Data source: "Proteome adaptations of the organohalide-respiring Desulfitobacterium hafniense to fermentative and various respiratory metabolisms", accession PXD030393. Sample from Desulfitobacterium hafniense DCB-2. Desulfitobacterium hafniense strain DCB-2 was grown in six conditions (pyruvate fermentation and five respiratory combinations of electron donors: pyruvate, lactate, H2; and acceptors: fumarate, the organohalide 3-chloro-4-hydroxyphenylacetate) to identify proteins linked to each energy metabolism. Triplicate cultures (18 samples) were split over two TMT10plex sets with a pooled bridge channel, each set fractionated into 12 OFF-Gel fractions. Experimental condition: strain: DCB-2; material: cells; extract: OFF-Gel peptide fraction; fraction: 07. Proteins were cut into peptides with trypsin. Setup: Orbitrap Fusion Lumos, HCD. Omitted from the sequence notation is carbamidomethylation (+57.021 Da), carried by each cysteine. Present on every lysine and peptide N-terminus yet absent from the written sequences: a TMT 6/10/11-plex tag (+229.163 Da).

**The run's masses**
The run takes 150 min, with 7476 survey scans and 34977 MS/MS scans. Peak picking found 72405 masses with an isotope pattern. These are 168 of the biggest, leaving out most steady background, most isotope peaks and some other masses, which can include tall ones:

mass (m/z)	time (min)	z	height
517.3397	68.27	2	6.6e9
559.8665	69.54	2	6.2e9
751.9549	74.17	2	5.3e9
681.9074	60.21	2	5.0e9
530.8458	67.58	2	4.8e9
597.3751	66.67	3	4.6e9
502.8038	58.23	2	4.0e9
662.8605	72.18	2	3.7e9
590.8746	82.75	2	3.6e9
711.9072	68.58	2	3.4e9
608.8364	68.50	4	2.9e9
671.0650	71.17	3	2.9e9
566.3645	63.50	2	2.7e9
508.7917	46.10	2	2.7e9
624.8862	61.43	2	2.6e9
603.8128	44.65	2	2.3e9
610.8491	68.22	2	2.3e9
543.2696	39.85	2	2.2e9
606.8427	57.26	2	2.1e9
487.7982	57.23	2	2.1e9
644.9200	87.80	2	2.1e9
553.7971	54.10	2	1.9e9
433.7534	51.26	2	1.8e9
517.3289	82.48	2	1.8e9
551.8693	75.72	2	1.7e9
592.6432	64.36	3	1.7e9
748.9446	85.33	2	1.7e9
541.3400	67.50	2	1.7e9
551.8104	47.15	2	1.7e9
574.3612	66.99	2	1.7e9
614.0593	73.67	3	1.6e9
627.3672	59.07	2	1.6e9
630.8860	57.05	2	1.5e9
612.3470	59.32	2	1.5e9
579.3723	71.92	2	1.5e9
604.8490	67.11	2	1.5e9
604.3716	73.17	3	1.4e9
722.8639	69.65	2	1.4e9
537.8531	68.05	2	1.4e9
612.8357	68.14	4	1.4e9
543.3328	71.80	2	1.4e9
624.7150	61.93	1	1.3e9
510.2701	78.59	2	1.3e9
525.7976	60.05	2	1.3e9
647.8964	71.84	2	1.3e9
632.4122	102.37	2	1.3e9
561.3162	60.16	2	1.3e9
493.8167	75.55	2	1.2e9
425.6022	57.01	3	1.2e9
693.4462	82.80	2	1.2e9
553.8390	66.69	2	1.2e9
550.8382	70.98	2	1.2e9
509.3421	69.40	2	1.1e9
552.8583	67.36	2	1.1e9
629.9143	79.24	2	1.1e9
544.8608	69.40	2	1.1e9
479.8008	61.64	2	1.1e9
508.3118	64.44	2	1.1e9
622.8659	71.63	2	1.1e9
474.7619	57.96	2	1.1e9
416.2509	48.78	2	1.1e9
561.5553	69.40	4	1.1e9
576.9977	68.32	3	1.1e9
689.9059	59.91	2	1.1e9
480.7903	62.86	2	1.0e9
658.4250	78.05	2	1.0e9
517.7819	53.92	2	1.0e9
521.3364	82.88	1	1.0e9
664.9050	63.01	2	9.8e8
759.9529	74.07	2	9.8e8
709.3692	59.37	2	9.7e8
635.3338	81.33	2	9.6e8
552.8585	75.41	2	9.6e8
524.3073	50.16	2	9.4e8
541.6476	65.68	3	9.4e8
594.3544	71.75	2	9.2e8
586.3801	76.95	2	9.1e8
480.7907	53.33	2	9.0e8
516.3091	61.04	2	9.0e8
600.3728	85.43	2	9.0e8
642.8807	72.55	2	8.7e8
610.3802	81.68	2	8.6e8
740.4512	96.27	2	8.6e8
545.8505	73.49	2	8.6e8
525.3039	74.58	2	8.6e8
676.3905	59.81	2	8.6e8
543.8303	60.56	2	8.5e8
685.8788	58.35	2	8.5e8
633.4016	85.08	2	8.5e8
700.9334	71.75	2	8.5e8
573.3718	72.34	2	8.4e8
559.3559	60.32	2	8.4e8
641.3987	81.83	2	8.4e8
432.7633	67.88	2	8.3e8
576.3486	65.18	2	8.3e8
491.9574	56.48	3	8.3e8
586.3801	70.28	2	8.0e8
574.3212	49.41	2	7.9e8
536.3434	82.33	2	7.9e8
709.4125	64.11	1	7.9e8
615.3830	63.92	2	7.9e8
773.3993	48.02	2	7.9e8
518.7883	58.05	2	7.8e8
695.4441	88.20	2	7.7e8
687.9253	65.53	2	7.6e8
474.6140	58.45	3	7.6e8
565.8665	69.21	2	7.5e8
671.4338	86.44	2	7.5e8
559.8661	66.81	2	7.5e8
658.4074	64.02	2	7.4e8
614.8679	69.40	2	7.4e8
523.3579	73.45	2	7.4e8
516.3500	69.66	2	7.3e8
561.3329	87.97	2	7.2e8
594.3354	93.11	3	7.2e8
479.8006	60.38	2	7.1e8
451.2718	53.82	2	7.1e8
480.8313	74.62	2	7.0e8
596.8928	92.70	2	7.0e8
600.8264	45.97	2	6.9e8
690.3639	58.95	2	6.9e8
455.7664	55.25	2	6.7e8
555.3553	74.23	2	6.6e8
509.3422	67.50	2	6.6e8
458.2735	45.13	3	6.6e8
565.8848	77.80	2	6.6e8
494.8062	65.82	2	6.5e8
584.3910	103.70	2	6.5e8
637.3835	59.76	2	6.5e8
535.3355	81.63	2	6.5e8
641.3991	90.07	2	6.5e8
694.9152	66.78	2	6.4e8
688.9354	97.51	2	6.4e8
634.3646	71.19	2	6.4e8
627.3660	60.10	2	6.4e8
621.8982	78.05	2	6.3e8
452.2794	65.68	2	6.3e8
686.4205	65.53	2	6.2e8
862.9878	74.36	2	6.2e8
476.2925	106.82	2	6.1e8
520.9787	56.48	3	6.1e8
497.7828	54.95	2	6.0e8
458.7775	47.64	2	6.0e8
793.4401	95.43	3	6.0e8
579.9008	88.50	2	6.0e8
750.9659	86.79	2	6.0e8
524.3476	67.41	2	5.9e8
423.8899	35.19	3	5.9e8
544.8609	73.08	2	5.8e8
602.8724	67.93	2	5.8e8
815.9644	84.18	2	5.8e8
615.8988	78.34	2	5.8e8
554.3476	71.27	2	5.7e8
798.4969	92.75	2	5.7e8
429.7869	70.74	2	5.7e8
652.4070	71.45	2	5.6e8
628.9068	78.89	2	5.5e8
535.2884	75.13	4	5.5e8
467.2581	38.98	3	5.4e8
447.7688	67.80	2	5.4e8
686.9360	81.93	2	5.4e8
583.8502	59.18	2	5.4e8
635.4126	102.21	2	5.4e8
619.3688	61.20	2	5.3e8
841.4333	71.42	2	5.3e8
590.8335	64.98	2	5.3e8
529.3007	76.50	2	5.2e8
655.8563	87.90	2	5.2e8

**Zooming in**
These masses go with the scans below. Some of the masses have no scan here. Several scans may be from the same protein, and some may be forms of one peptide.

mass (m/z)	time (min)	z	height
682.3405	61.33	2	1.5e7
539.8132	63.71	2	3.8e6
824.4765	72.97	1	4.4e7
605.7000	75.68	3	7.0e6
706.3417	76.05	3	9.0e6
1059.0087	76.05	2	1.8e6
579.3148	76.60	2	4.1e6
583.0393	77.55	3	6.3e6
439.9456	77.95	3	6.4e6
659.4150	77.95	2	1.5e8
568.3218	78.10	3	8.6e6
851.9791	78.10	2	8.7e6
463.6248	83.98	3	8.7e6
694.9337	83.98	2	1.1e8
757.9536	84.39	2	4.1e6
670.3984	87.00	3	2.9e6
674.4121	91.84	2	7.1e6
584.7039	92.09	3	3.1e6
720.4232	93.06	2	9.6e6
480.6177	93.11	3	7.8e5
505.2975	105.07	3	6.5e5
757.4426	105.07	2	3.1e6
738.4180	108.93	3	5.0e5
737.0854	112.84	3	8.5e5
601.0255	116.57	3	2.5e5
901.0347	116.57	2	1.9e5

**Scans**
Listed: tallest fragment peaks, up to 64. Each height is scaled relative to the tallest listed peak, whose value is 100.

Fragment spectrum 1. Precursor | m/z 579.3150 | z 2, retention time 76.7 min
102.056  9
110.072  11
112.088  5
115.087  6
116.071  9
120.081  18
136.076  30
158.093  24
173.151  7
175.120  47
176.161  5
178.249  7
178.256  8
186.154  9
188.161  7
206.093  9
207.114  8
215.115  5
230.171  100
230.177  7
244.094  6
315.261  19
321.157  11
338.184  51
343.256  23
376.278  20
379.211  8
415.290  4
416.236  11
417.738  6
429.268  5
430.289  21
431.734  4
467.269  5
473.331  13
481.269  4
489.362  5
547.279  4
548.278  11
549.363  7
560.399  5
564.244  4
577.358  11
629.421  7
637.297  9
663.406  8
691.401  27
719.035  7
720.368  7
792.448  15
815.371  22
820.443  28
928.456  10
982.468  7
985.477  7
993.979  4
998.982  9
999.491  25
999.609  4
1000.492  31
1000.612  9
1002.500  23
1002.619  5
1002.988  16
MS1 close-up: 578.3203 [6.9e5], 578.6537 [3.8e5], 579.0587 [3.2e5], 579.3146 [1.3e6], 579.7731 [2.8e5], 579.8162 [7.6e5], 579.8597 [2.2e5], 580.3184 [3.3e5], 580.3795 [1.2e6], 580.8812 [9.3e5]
Suggested sequence: ISFNEYR
Assignment confidence: 0.99
Source protein: Type I restriction enzyme endonuclease subunit (Dhaf_3955, B8FSI0)
Peak assignments:
mz,ion
102.056,immonium E
112.088,immonium R-NH3
120.081,immonium F
136.076,immonium Y
158.093,y1-NH3
175.120,y1
230.171,intact tag
315.261,a1
321.157,y2-NH3
338.184,y2
343.256,b1
430.289,b2
549.363,a3
564.244,y4-NH3
577.358,b3
663.406,a4
691.401,b4
792.448,a5
815.371,y6
820.443,b5

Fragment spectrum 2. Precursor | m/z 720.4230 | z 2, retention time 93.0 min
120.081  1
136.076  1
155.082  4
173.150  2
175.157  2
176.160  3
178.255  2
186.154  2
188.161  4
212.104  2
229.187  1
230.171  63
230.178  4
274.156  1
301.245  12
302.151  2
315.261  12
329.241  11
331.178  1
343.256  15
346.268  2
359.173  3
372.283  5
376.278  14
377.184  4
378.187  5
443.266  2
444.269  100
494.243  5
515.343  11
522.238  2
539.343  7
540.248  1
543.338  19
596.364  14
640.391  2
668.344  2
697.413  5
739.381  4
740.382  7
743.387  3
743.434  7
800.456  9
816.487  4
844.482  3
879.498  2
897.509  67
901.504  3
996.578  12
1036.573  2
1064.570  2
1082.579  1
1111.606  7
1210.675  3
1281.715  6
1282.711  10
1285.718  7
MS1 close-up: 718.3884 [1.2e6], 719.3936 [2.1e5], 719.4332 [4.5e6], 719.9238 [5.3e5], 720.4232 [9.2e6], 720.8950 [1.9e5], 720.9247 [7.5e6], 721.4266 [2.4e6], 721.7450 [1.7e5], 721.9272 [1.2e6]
Suggested sequence: VDVPGFGYK
Assignment confidence: 0.99
Source protein: Extracellular solute-binding protein family 3 (Dhaf_1043, B8FZM9)
Peak assignments:
mz,ion
120.081,immonium F
136.076,immonium Y
155.082,int PG
230.171,intact tag
301.245,a1
302.151,int PGF
329.241,b1
359.173,int PGFG
376.278,y1
444.269,b2
515.343,a3
522.238,int PGFGY
539.343,y2
543.338,b3
596.364,y3
640.391,b4
697.413,b5
743.434,y4
800.456,y5
816.487,a6
844.482,b6
897.509,y6
901.504,b7
996.578,y7
1036.573,a8
1064.570,b8
1111.606,y8

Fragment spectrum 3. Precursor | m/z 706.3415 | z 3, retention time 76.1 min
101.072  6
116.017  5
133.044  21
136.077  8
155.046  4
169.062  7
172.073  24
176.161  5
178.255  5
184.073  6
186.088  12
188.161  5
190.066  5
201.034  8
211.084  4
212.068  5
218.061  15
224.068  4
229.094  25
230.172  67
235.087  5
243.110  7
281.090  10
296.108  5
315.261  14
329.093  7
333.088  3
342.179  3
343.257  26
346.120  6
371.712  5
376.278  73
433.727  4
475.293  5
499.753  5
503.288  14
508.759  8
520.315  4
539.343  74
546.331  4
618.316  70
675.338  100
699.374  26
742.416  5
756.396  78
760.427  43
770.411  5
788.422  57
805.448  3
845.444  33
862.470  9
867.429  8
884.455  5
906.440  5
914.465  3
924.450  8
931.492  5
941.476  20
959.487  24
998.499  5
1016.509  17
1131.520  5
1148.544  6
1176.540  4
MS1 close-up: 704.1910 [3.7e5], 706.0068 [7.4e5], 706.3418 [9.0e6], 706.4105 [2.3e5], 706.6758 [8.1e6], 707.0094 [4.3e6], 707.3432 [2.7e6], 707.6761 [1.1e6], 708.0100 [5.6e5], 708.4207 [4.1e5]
Suggested sequence: LCDGLGNGCGQGCYK
Assignment confidence: 0.99
Source protein: UPF0251 protein Dhaf_1981 (Dhaf_1981, B8FRA6) (or a close relative)
Peak assignments:
mz,ion
101.072,immonium Q
133.044,immonium C(cam)
136.077,immonium Y
172.073,int GN
186.088,int GQ
190.066,int GC-CO
218.061,int GC
229.094,int GNG
230.172,intact tag
243.110,int GQG
315.261,a1
333.088,int CDG
342.179,int GLGN
343.257,b1
346.120,int CGQ
376.278,y1
475.293,a2
503.288,b2
539.343,y2
618.316,b3
675.338,b4
699.374,y3
756.396,y4
760.427,a5
770.411,b5-H2O
788.422,b5
845.444,b6
867.429,y5-NH3
884.455,y5
924.450,y6-NH3
931.492,a7
941.476,y6
959.487,b7
998.499,b8-H2O
1016.509,b8
1148.544,a9
1176.540,b9

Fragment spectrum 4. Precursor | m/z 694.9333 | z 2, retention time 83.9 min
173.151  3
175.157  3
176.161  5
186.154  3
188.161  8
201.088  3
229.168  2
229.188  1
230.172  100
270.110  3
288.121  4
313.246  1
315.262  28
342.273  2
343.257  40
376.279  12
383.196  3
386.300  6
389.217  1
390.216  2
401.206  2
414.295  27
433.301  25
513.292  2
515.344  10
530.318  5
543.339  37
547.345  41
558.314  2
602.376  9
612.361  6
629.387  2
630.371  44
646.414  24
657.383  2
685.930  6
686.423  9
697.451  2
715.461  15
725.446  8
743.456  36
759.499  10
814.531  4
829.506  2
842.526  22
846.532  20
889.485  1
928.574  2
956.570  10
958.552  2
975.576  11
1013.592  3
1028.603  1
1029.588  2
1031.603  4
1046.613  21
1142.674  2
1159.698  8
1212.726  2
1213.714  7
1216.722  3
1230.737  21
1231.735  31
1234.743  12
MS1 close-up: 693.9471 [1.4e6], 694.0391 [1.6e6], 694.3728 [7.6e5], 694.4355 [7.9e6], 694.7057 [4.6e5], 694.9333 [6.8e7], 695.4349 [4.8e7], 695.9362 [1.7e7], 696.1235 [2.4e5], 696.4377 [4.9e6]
Suggested sequence: LAESLVNGK
Assignment confidence: 0.99
Source protein: UPF0251 protein Dhaf_1981 (Dhaf_1981, B8FRA6) (or a close relative)
Peak assignments:
mz,ion
201.088,int AE
230.172,intact tag
270.110,int AES-H2O
288.121,int AES
315.262,a1
343.257,b1
376.279,y1
386.300,a2
401.206,int AESL
414.295,b2
433.301,y2
515.344,a3
530.318,y3-NH3
543.339,b3
547.345,y3
602.376,a4
612.361,b4-H2O
629.387,y4-NH3
630.371,b4
646.414,y4
685.930,precursor-H2O 2+
686.423,precursor-NH3 2+
715.461,a5
725.446,b5-H2O
743.456,b5
759.499,y5
814.531,a6
829.506,y6-NH3
842.526,b6
846.532,y6
928.574,a7
956.570,b7
958.552,y7-NH3
975.576,y7
1013.592,b8
1028.603,y8-H2O
1029.588,y8-NH3
1046.613,y8

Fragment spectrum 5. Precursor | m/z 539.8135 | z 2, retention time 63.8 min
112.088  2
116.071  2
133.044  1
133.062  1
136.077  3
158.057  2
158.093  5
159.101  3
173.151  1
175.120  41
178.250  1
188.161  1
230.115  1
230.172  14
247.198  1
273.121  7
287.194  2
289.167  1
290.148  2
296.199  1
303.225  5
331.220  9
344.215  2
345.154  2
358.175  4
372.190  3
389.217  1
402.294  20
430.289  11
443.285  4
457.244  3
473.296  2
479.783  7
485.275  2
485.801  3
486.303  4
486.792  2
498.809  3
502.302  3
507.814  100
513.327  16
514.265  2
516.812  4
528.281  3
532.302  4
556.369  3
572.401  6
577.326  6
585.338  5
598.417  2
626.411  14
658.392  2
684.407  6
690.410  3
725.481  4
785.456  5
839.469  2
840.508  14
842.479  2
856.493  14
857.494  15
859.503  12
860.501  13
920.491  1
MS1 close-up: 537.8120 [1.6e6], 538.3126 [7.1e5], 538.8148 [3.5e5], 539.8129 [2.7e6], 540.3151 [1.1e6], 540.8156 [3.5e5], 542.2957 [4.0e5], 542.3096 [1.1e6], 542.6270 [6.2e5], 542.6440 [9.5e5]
Suggested sequence: TVM[Oxidation]IVDR
Assignment confidence: 0.99
Source protein: Type I restriction enzyme endonuclease subunit (Dhaf_3955, B8FSI0)
Peak assignments:
mz,ion
112.088,immonium R-NH3
158.093,y1-NH3
175.120,y1
230.172,intact tag
273.121,y2-NH3
290.148,y2
303.225,a1
331.220,b1
372.190,y3-NH3
389.217,y3
402.294,a2
430.289,b2
485.275,y4-NH3
502.302,y4
507.814,precursor-CH4SO 2+
513.327,b3-CH4SO
577.326,b3
585.338,y5-CH4SO
626.411,b4-CH4SO
684.407,y6-CH4SO
690.410,b4
725.481,b5-CH4SO
840.508,b6-CH4SO

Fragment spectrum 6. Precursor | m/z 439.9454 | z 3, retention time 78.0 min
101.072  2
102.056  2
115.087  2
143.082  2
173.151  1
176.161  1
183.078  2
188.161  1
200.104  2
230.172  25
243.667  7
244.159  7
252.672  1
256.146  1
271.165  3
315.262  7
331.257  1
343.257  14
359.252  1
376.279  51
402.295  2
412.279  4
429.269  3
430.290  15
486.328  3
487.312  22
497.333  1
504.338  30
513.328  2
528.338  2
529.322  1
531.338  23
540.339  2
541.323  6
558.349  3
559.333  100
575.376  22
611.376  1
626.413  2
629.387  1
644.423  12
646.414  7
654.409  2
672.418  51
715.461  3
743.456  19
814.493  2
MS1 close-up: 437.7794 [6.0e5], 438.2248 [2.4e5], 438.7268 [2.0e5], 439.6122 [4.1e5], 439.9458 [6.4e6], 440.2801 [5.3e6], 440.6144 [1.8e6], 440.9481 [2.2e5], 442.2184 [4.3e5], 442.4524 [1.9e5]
Suggested sequence: ISELAAQK
Assignment confidence: 0.99
Source protein: HesB/YadR/YfhF-family protein (Dhaf_3213, B8G1I0)
Peak assignments:
mz,ion
101.072,immonium Q
102.056,immonium E
115.087,int AA-CO
143.082,int AA
200.104,int AQ
230.172,intact tag
244.159,y2-NH3 2+
252.672,y2 2+
315.262,a1
343.257,b1
359.252,y1-NH3
376.279,y1
402.295,a2
412.279,b2-H2O
430.290,b2
486.328,y2-H2O
487.312,y2-NH3
504.338,y2
531.338,a3
541.323,b3-H2O
558.349,y3-NH3
559.333,b3
575.376,y3
629.387,y4-NH3
644.423,a4
646.414,y4
654.409,b4-H2O
672.418,b4
715.461,a5
743.456,b5
814.493,b6

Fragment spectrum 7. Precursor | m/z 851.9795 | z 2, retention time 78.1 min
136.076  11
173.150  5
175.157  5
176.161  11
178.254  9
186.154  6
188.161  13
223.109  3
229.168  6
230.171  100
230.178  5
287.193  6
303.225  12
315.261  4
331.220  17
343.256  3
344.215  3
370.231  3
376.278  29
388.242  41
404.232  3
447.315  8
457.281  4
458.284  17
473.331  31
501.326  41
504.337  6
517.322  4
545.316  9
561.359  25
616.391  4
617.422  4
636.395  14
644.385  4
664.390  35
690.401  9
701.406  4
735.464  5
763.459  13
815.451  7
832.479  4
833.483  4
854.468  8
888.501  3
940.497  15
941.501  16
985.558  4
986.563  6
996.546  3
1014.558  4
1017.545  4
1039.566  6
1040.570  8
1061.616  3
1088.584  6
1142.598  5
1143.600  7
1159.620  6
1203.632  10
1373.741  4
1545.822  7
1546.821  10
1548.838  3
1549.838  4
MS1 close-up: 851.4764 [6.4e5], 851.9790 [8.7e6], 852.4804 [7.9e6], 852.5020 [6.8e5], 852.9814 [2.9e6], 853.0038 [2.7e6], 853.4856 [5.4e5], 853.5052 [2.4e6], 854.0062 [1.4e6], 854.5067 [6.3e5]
Suggested sequence: TGIYVSYEGQK
Assignment confidence: 0.99
Source protein: Radical sam protein, putative (Dhaf_4340, B8FUS5)
Peak assignments:
mz,ion
136.076,immonium Y
230.171,intact tag
303.225,a1
331.220,b1
370.231,b2-H2O
376.278,y1
388.242,b2
473.331,a3
501.326,b3
504.337,y2
561.359,y3
636.395,a4
664.390,b4
690.401,y4
735.464,a5
763.459,b5
832.479,b6-H2O
833.483,b6-H2O isotope
940.497,y6
941.501,y6 isotope
1039.566,y7
1142.598,b8

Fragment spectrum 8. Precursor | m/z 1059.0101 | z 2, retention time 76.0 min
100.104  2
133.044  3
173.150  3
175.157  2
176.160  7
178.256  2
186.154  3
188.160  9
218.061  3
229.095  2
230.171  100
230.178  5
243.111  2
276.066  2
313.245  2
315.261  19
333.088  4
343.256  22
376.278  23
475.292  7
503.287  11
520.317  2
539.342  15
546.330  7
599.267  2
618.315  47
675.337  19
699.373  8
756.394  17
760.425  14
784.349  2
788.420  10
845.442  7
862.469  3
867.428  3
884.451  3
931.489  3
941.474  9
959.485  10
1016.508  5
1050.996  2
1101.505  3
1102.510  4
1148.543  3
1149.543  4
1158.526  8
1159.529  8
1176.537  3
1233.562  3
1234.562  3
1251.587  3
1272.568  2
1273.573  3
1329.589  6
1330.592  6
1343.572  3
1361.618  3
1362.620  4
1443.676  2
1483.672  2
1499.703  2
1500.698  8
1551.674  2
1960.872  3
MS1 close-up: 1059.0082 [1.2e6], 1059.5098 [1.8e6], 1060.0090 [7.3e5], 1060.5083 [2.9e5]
The same neutral mass as scan 3, at another charge and at about the same time. Shared peaks include that scan's b8, b9, y1, y2, y3, y4, y5 and y6.
Suggested sequence: LCDGLGNGCGQGCYK
Assignment confidence: 0.99
Source protein: UPF0251 protein Dhaf_1981 (Dhaf_1981, B8FRA6) (or a close relative)
Peak assignments:
mz,ion
133.044,immonium C(cam)
218.061,int GC
229.095,int GNG
230.171,intact tag
243.111,int GQG
276.066,int CD
315.261,a1
333.088,int CDG
343.256,b1
376.278,y1
475.292,a2
503.287,b2
539.342,y2
618.315,b3
675.337,b4
699.373,y3
756.394,y4
760.425,a5
788.420,b5
845.442,b6
867.428,y5-NH3
884.451,y5
931.489,a7
941.474,y6
959.485,b7
1016.508,b8
1101.505,y7
1102.510,y7 isotope
1148.543,a9
1158.526,y8
1159.529,y8 isotope
1176.537,b9
1233.562,b10
1234.562,b10 isotope
1272.568,y9
1273.573,y9 isotope
1329.589,y10
1330.592,y10 isotope
1361.618,b11
1362.620,b11 isotope
1499.703,y12

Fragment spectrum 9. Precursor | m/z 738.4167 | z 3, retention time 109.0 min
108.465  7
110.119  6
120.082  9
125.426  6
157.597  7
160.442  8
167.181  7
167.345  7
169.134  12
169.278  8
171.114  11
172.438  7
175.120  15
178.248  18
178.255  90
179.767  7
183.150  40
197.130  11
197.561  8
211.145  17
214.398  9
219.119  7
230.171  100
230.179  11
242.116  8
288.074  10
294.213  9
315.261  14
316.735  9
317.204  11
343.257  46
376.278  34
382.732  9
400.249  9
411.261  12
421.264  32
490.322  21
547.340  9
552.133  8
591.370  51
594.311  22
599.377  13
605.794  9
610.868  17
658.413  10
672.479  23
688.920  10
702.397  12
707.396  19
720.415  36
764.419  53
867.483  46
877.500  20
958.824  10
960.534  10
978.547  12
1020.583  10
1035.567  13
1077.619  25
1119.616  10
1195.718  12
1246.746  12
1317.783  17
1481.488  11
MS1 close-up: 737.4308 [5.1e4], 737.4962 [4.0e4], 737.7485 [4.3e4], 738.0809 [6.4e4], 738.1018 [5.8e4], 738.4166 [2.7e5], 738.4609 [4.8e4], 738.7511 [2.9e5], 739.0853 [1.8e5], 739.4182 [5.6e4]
Suggested sequence: SSW[Trp->Kynurenin]IGLTGTPIFETNK
Assignment confidence: 0.90
Source protein: Type I restriction enzyme endonuclease subunit (Dhaf_3955, B8FSI0)
Peak assignments:
mz,ion
120.082,immonium F
230.171,intact tag
317.204,b1
376.278,y1
490.322,y2
591.370,y3
594.311,b3
702.397,y4-H2O
707.396,b4
720.415,y4
764.419,b5
867.483,y5
877.500,b6
960.534,b7-H2O
978.547,b7
1035.567,b8
1077.619,y7

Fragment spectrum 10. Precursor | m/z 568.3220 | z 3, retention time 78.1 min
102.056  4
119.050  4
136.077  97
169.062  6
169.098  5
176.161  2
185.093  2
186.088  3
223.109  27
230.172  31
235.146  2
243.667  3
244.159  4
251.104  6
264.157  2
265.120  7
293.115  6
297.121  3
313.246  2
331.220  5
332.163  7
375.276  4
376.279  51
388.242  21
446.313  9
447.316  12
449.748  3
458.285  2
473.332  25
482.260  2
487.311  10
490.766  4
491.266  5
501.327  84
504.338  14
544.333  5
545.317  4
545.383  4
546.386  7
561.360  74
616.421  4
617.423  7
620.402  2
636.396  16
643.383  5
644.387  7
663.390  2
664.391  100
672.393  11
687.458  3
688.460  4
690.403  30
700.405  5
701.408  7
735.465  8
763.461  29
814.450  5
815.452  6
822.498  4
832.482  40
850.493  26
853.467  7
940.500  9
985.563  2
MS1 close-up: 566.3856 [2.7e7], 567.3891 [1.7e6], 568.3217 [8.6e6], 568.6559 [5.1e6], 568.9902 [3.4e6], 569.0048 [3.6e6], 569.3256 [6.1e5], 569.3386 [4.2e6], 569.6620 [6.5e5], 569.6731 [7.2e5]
Same neutral mass as scan 7, at another charge and at about the same time. Shared peaks include that scan's b3, b4, b5, y1, y2, y3, y4 and y6.
Suggested sequence: TGIYVSYEGQK
Assignment confidence: 0.99
Source protein: Radical sam protein, putative (Dhaf_4340, B8FUS5)
Peak assignments:
mz,ion
102.056,immonium E
136.077,immonium Y
186.088,int GQ
223.109,int SY-CO
230.172,intact tag
244.159,y2-NH3 2+
251.104,int SY
265.120,int YE-CO
293.115,int YE
331.220,b1
376.279,y1
388.242,b2
473.332,a3
487.311,y2-NH3
501.327,b3
504.338,y2
544.333,y3-NH3
561.360,y3
636.396,a4
664.391,b4
672.393,y4-H2O
690.403,y4
735.465,a5
763.461,b5
822.498,a6
832.482,b6-H2O
850.493,b6
853.467,y5
940.500,y6
Probable co-eluting peptide: LDSVGNTTAAVAK (3+, m/z 569.00): y2 447.316, b2 458.285, b3 545.317, y3 546.386, y4 617.423, b4 644.387, y5 688.460, b5 701.408, b6 815.452

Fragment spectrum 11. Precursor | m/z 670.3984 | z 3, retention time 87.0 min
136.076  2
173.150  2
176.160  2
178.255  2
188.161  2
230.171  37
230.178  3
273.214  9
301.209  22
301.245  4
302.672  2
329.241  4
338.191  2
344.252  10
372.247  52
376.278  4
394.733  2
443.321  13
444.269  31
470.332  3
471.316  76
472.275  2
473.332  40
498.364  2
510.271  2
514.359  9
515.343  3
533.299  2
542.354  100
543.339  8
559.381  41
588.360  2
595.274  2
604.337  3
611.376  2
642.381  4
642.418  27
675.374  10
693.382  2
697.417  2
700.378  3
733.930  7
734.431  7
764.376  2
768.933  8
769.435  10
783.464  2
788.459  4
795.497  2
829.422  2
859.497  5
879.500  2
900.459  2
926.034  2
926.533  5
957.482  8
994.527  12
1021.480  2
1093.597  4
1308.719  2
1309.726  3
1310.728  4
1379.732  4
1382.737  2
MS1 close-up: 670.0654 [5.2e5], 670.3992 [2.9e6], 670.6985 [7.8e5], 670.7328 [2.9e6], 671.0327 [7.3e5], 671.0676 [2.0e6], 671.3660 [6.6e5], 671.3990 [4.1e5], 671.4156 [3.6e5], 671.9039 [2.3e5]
Compared with scan 2, the neutral mass is about 569.34 Da heavier. The peaks in common include that scan's b1, b2, b3, b5 and y1.
Suggested sequence: VDVPGFGYKDPK
Assignment confidence: 0.99
Source protein: Extracellular solute-binding protein family 3 (Dhaf_1043, B8FZM9)
Peak assignments:
mz,ion
136.076,immonium Y
230.171,intact tag
301.245,a1
329.241,b1
376.278,y1
444.269,b2
473.332,y2
515.343,a3
543.339,b3
588.360,y3
697.417,b5
733.930,y9 2+
734.431,y9 2+ isotope
768.933,b10 2+
769.435,b10 2+ isotope
783.464,y10 2+

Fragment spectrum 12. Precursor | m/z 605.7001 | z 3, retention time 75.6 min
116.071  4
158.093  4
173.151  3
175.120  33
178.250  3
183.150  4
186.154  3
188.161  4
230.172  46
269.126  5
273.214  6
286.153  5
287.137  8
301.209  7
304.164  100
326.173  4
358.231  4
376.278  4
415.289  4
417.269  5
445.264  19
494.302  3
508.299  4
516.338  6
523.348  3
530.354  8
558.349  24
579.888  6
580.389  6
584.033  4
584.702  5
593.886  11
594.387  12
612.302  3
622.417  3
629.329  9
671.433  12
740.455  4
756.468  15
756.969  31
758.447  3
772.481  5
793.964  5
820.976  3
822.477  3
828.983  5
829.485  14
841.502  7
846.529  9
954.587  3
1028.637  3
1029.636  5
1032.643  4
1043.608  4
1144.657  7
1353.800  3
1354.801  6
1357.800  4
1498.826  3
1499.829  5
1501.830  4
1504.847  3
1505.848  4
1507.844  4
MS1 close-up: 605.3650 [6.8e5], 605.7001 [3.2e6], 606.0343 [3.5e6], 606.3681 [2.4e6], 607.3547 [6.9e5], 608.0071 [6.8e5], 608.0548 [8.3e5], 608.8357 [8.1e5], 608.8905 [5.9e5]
Suggested sequence: AGSLITGKPIDER
Assignment confidence: 0.99
Source protein: Type I restriction enzyme endonuclease subunit (Dhaf_3955, B8FSI0)
Peak assignments:
mz,ion
158.093,y1-NH3
175.120,y1
230.172,intact tag
273.214,a1
286.153,y2-H2O
287.137,y2-NH3
301.209,b1
304.164,y2
326.173,int PID
358.231,b2
415.289,int GK
417.269,a3
445.264,b3
516.338,int TGK
530.354,a4
558.349,b4
593.886,b8 2+
594.387,b8 2+ isotope
612.302,y5-NH3
629.329,y5
671.433,b5
756.468,b11 2+
772.481,b6
1043.608,y7
1144.657,y8
1353.800,y10-NH3

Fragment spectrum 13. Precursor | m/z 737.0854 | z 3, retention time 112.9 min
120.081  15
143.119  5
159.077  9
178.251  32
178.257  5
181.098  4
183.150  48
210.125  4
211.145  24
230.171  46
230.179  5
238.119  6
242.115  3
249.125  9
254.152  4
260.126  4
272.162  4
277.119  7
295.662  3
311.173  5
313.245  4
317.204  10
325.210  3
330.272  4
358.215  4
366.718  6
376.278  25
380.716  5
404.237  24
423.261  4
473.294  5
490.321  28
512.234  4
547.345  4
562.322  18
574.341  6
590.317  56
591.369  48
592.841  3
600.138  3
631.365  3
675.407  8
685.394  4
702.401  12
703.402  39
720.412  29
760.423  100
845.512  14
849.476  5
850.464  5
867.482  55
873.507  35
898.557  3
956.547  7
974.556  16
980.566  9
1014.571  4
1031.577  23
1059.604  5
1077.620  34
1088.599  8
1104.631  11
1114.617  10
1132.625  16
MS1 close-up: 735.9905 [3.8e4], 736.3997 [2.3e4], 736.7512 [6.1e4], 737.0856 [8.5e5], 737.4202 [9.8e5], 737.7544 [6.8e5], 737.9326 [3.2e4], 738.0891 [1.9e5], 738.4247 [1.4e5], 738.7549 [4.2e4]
Against scan 9, this peptide measures about 3.99 Da lighter. Shared peaks include that scan's b1, y1, y2, y3, y4, y5 and y7. Moved by the same mass: scan 9's b3 to 590.317, b4 to 703.402, b5 to 760.423, b6 to 873.507, b7 to 974.556.
Suggested sequence: SSWIGLTGTPIFETNK
Assignment confidence: 0.99
Source protein: Type I restriction enzyme endonuclease subunit (Dhaf_3955, B8FSI0)
Peak assignments:
mz,ion
120.081,immonium F
159.077,int TG
183.150,int PI-CO
211.145,int PI
230.171,intact tag
242.115,int TGT-H2O
249.125,int FE-CO
254.152,int GLT-H2O
260.126,int TGT
272.162,int GLT
277.119,int FE
317.204,b1
358.215,int PIF
376.278,y1
404.237,b2
473.294,y2-NH3
490.321,y2
562.322,a3
574.341,y3-NH3
590.317,b3
591.369,y3
675.407,a4
685.394,b4-H2O
702.401,y4-H2O
703.402,b4
720.412,y4
760.423,b5
845.512,a6
849.476,y5-H2O
867.482,y5
873.507,b6
956.547,b7-H2O
974.556,b7
980.566,y6
1031.577,b8
1059.604,y7-H2O
1077.620,y7
1104.631,a9
1114.617,b9-H2O
1132.625,b9

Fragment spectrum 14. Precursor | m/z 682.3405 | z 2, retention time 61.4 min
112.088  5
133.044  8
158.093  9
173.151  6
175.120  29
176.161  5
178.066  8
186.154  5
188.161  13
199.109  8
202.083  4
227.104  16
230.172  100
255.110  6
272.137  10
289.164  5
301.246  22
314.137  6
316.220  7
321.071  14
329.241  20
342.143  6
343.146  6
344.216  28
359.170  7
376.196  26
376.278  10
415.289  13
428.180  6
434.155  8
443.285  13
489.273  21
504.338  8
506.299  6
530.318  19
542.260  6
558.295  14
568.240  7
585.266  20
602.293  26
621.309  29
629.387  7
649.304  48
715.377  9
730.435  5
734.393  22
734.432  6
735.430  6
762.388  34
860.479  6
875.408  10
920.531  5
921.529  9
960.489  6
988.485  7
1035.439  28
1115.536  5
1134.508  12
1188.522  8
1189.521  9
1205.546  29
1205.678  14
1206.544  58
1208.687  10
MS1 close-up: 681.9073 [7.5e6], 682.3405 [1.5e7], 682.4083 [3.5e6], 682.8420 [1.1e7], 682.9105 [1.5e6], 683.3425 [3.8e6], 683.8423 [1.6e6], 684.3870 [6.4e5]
Suggested sequence: VCCLPESNR
Assignment confidence: 0.99
Source protein: UPF0251 protein Dhaf_1981 (Dhaf_1981, B8FRA6) (or a close relative)
Peak assignments:
mz,ion
112.088,immonium R-NH3
133.044,immonium C(cam)
158.093,y1-NH3
175.120,y1
230.172,intact tag
272.137,y2-NH3
289.164,y2
301.246,a1
314.137,int PES
329.241,b1
359.170,y3-NH3
376.196,y3
428.180,int PESN
434.155,int CCL
489.273,b2
585.266,y5-NH3
602.293,y5
621.309,a3
649.304,b3
715.377,y6
734.393,a4
762.388,b4
875.408,y7
960.489,a6
988.485,b6
1035.439,y8

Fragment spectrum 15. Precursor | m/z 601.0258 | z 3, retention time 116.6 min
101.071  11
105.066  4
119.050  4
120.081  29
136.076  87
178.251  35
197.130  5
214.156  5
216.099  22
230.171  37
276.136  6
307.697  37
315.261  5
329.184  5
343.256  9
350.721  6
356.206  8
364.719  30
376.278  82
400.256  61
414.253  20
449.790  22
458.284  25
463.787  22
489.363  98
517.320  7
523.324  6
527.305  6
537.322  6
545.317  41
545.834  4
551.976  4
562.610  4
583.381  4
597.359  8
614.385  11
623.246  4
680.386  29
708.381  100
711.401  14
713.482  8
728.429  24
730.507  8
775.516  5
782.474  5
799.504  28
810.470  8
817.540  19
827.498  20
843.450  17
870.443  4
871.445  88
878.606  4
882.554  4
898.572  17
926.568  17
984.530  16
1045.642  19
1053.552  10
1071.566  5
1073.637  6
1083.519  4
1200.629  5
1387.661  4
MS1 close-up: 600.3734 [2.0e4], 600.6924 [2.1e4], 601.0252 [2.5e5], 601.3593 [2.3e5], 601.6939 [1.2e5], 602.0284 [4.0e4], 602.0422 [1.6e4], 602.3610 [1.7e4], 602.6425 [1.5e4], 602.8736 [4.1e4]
Suggested sequence: IDSYYISQLLK
Assignment confidence: 0.99
Source protein: Type I restriction enzyme endonuclease subunit (Dhaf_3955, B8FSI0)
Peak assignments:
mz,ion
101.071,immonium Q
136.076,immonium Y
216.099,int SQ
230.171,intact tag
315.261,a1
329.184,int ISQ
343.256,b1
376.278,y1
458.284,b2
489.363,y2
517.320,a3
527.305,b3-H2O
545.317,b3
680.386,a4
708.381,b4
713.482,y4-NH3
730.507,y4
817.540,y5
843.450,a5
871.445,b5
984.530,b6
1053.552,b7-H2O
1071.566,b7

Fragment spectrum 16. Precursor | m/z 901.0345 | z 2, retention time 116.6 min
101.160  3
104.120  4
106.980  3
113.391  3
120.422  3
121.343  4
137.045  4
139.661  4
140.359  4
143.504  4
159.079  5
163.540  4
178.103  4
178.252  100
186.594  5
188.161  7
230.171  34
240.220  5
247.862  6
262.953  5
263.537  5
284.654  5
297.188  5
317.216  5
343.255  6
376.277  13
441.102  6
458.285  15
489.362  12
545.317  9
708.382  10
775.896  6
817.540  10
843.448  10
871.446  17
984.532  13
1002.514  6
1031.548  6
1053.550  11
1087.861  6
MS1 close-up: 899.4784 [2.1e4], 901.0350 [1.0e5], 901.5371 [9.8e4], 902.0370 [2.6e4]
The same neutral mass as scan 15, at another charge and at about the same time. The peaks in common include scan 15's b2, b3, b4, b5, b6, y1, y2 and y5.
Suggested sequence: IDSYYISQLLK
Assignment confidence: 0.98
Source protein: Type I restriction enzyme endonuclease subunit (Dhaf_3955, B8FSI0)
Peak assignments:
mz,ion
230.171,intact tag
343.255,b1
376.277,y1
458.285,b2
489.362,y2
545.317,b3
708.382,b4
817.540,y5
843.448,a5
871.446,b5
984.532,b6
1053.550,b7-H2O

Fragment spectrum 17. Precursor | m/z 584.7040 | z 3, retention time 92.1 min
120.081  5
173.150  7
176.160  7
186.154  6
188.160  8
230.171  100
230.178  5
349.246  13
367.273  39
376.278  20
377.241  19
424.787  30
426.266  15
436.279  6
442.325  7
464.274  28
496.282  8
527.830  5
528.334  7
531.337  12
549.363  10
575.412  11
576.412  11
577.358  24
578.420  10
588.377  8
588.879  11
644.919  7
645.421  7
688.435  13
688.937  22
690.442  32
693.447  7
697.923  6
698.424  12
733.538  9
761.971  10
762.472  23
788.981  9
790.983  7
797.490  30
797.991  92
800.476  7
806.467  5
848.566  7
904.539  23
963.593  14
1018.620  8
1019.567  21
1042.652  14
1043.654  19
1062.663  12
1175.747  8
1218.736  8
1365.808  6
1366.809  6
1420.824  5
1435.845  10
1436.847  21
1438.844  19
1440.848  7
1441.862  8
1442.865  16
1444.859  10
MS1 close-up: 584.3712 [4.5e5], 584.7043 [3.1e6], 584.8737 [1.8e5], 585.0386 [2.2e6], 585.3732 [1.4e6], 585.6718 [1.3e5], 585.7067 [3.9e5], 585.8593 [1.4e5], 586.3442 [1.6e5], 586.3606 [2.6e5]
Suggested sequence: FSILVDDKK
Assignment confidence: 0.99
Source protein: Type I restriction enzyme endonuclease subunit (Dhaf_3955, B8FSI0)
Peak assignments:
mz,ion
120.081,immonium F
230.171,intact tag
349.246,a1
367.273,y2 2+
376.278,y1
377.241,b1
424.787,y3 2+
436.279,a2
464.274,b2
549.363,a3
577.358,b3
588.377,y6 2+
588.879,y6 2+ isotope
644.919,y7 2+
645.421,y7 2+ isotope
688.435,y8 2+
688.937,y8 2+ isotope
690.442,b4
733.538,y2
848.566,y3
904.539,b6
963.593,y4
1019.567,b7
1062.663,y5
1175.747,y6

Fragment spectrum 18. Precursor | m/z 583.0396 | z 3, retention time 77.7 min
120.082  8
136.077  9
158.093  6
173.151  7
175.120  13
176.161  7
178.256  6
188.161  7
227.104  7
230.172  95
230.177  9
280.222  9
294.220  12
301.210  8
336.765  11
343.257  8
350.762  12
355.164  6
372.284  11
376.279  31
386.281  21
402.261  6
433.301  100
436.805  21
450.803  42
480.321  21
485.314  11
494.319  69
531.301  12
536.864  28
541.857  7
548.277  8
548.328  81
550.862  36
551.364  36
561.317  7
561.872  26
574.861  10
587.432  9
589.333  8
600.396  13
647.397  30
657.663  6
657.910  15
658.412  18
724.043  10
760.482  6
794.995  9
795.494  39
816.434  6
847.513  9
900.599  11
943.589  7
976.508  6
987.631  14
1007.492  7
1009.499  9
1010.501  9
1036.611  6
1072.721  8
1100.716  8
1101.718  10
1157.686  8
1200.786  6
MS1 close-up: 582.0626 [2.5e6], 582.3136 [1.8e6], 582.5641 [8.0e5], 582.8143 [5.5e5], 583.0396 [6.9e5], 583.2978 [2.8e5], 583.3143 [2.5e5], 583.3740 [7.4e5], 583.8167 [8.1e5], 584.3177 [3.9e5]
Suggested sequence: KLAESLVN[Deamidated]GK
Assignment confidence: 0.99
Source protein: UPF0251 protein Dhaf_1981 (Dhaf_1981, B8FRA6) (or a close relative)
Peak assignments:
mz,ion
230.172,intact tag
294.220,b1 2+
350.762,b2 2+
376.279,y1
386.281,b3 2+
433.301,y2
450.803,b4 2+
485.314,b5-H2O 2+
494.319,b5 2+
531.301,y3-NH3
541.857,b6-H2O 2+
548.328,y3
550.862,b6 2+
551.364,b6 2+ isotope
587.432,b1
600.396,b7 2+
647.397,y4
657.910,b8 2+
658.412,b8 2+ isotope
760.482,y5
847.513,y6
900.599,b4
987.631,b5
1072.721,a6
1100.716,b6
1101.718,b6 isotope

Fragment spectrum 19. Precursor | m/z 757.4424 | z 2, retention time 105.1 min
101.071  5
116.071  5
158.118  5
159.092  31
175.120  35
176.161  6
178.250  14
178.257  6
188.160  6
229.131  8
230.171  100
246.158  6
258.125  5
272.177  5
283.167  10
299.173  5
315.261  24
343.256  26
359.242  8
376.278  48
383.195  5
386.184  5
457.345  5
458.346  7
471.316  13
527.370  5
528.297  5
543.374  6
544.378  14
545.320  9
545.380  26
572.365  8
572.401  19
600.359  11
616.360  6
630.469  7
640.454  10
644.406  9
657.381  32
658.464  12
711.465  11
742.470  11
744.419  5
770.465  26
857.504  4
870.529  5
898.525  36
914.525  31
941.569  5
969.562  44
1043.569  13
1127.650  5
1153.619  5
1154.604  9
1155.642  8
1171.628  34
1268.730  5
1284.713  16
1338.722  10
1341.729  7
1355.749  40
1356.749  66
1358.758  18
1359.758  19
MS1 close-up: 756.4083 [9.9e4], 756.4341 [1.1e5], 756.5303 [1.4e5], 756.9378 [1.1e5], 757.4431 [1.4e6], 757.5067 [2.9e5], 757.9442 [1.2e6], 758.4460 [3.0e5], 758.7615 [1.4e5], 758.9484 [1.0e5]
Suggested sequence: LQEGIQAWLAR
Assignment confidence: 0.99
Source protein: Radical sam protein, putative (Dhaf_4340, B8FUS5)
Peak assignments:
mz,ion
101.071,immonium Q
159.092,immonium W
175.120,y1
229.131,y2-NH3
230.171,intact tag
246.158,y2
258.125,int AW
299.173,int GIQ
315.261,a1
343.256,b1
359.242,y3
386.184,int QAW
471.316,b2
528.297,y4-NH3
545.320,y4
572.365,a3
600.359,b3
616.360,y5
657.381,b4
742.470,a5
744.419,y6
770.465,b5
857.504,y7
870.529,a6
898.525,b6
914.525,y8
941.569,a7
969.562,b7
1043.569,y9
1127.650,a8
1153.619,y10-H2O
1154.604,y10-NH3
1155.642,b8
1171.628,y10
1268.730,b9

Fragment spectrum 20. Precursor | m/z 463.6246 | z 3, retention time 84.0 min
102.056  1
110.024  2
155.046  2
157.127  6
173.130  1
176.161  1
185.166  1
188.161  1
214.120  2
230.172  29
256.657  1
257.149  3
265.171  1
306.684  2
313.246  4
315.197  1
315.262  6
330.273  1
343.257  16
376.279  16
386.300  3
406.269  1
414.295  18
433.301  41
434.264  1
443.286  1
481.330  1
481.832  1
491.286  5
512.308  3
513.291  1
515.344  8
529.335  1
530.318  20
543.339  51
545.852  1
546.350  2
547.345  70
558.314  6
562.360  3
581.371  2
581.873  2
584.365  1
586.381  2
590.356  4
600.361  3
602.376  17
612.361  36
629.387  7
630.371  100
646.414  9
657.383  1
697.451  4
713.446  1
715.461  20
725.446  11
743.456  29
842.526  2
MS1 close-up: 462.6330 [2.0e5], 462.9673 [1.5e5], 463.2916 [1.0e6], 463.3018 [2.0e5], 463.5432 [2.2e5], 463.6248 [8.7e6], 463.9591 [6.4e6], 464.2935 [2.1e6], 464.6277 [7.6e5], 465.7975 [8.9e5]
The same neutral mass as scan 4, in a different charge state and at about the same time. Shared peaks include that scan's b3, b4, b5, b6, y1, y2, y3 and y4.
Suggested sequence: LAESLVNGK
Assignment confidence: 0.99
Source protein: UPF0251 protein Dhaf_1981 (Dhaf_1981, B8FRA6) (or a close relative)
Peak assignments:
mz,ion
102.056,immonium E
214.120,int VN
230.172,intact tag
315.197,y4-NH3 2+
315.262,a1
343.257,b1
376.279,y1
386.300,a2
414.295,b2
433.301,y2
515.344,a3
529.335,y3-H2O
530.318,y3-NH3
543.339,b3
547.345,y3
602.376,a4
612.361,b4-H2O
629.387,y4-NH3
630.371,b4
646.414,y4
715.461,a5
725.446,b5-H2O
743.456,b5
842.526,b6

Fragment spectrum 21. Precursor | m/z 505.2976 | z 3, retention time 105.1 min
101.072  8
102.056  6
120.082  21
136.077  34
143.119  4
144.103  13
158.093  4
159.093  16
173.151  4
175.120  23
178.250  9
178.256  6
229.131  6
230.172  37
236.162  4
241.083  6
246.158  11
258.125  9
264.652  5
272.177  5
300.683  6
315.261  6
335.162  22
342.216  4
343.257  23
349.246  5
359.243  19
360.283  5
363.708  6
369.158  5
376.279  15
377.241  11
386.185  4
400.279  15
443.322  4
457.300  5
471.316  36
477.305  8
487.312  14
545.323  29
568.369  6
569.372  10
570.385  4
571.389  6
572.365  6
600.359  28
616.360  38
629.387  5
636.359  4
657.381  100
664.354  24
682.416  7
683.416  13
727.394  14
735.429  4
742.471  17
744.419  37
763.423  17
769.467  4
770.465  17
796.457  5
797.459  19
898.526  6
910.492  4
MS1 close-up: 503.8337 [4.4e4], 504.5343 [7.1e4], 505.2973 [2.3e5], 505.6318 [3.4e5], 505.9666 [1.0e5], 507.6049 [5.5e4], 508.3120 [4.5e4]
The same neutral mass as scan 19, at another charge and at about the same time. The peaks in common include scan 19's b5, b6, y1, y2, y3, y4, y5 and y6.
Suggested sequence: LQEGIQAWLAR
Assignment confidence: 0.99
Source protein: Radical sam protein, putative (Dhaf_4340, B8FUS5)
Peak assignments:
mz,ion
101.072,immonium Q
102.056,immonium E
158.093,y1-NH3
159.093,immonium W
175.120,y1
229.131,y2-NH3
230.172,intact tag
246.158,y2
258.125,int AW
264.652,y4-NH3 2+
315.261,a1
342.216,y3-NH3
343.257,b1
359.243,y3
386.185,int QAW
443.322,a2
471.316,b2
545.323,y4
572.365,a3
600.359,b3
616.360,y5
629.387,a4
657.381,b4
727.394,y6-NH3
742.471,a5
744.419,y6
770.465,b5
898.526,b6

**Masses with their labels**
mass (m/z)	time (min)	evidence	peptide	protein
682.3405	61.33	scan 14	VCCLPESNR	Dhaf_1981 (or a close relative)
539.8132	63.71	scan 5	TVM[Oxidation]IVDR	Type I restriction enzyme endonuclease subunit (B8FSI0)
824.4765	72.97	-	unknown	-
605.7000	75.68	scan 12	AGSLITGKPIDER	Type I restriction enzyme endonuclease subunit (B8FSI0)
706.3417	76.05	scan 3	LCDGLGNGCGQGCYK	Dhaf_1981 (or a close relative)
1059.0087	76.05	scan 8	LCDGLGNGCGQGCYK	Dhaf_1981 (or a close relative)
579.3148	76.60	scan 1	ISFNEYR	Type I restriction enzyme endonuclease subunit (B8FSI0)
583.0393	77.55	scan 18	KLAESLVN[Deamidated]GK	Dhaf_1981 (or a close relative)
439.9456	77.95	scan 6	ISELAAQK	HesB/YadR/YfhF-family protein (B8G1I0)
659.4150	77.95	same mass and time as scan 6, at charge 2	ISELAAQK	HesB/YadR/YfhF-family protein (B8G1I0)
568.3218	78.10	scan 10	TGIYVSYEGQK	Radical sam protein, putative (B8FUS5)
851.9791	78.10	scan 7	TGIYVSYEGQK	Radical sam protein, putative (B8FUS5)
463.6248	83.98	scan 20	LAESLVNGK	Dhaf_1981 (or a close relative)
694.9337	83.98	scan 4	LAESLVNGK	Dhaf_1981 (or a close relative)
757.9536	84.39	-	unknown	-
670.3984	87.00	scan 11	VDVPGFGYKDPK	Extracellular solute-binding protein family 3 (B8FZM9)
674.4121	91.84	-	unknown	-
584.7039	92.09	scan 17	FSILVDDKK	Type I restriction enzyme endonuclease subunit (B8FSI0)
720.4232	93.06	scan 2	VDVPGFGYK	Extracellular solute-binding protein family 3 (B8FZM9)
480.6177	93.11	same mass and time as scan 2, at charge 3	VDVPGFGYK	Extracellular solute-binding protein family 3 (B8FZM9)
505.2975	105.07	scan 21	LQEGIQAWLAR	Radical sam protein, putative (B8FUS5)
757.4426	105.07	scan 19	LQEGIQAWLAR	Radical sam protein, putative (B8FUS5)
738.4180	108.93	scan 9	SSW[Trp->Kynurenin]IGLTGTPIFETNK	Type I restriction enzyme endonuclease subunit (B8FSI0)
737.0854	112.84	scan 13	SSWIGLTGTPIFETNK	Type I restriction enzyme endonuclease subunit (B8FSI0)
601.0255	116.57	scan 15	IDSYYISQLLK	Type I restriction enzyme endonuclease subunit (B8FSI0)
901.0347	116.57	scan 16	IDSYYISQLLK	Type I restriction enzyme endonuclease subunit (B8FSI0)

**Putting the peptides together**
- Scans 1, 5, 9, 12, 13, 15, 16 and 17: 6 peptides of Type I restriction enzyme endonuclease subunit (Dhaf_3955, B8FSI0). These scans cover residues 248-256, 316-322, 434-449, 594-606, 882-892 and 963-969 of its 1042 residues.
- Scans 2 and 11: 2 peptides of Extracellular solute-binding protein family 3 (Dhaf_1043, B8FZM9). These scans cover residues 63-74 of its 278 residues.
- Scans 3, 4, 8, 14, 18 and 20: 4 peptides of UPF0251 protein Dhaf_1981 (Dhaf_1981, B8FRA6). These scans cover residues 10-18, 76-85 and 96-110 of its 125 residues. Each could also come from a close relative.
- Scans 7, 10, 19 and 21: 2 peptides of Radical sam protein, putative (Dhaf_4340, B8FUS5). These scans cover residues 132-142 and 217-227 of its 237 residues.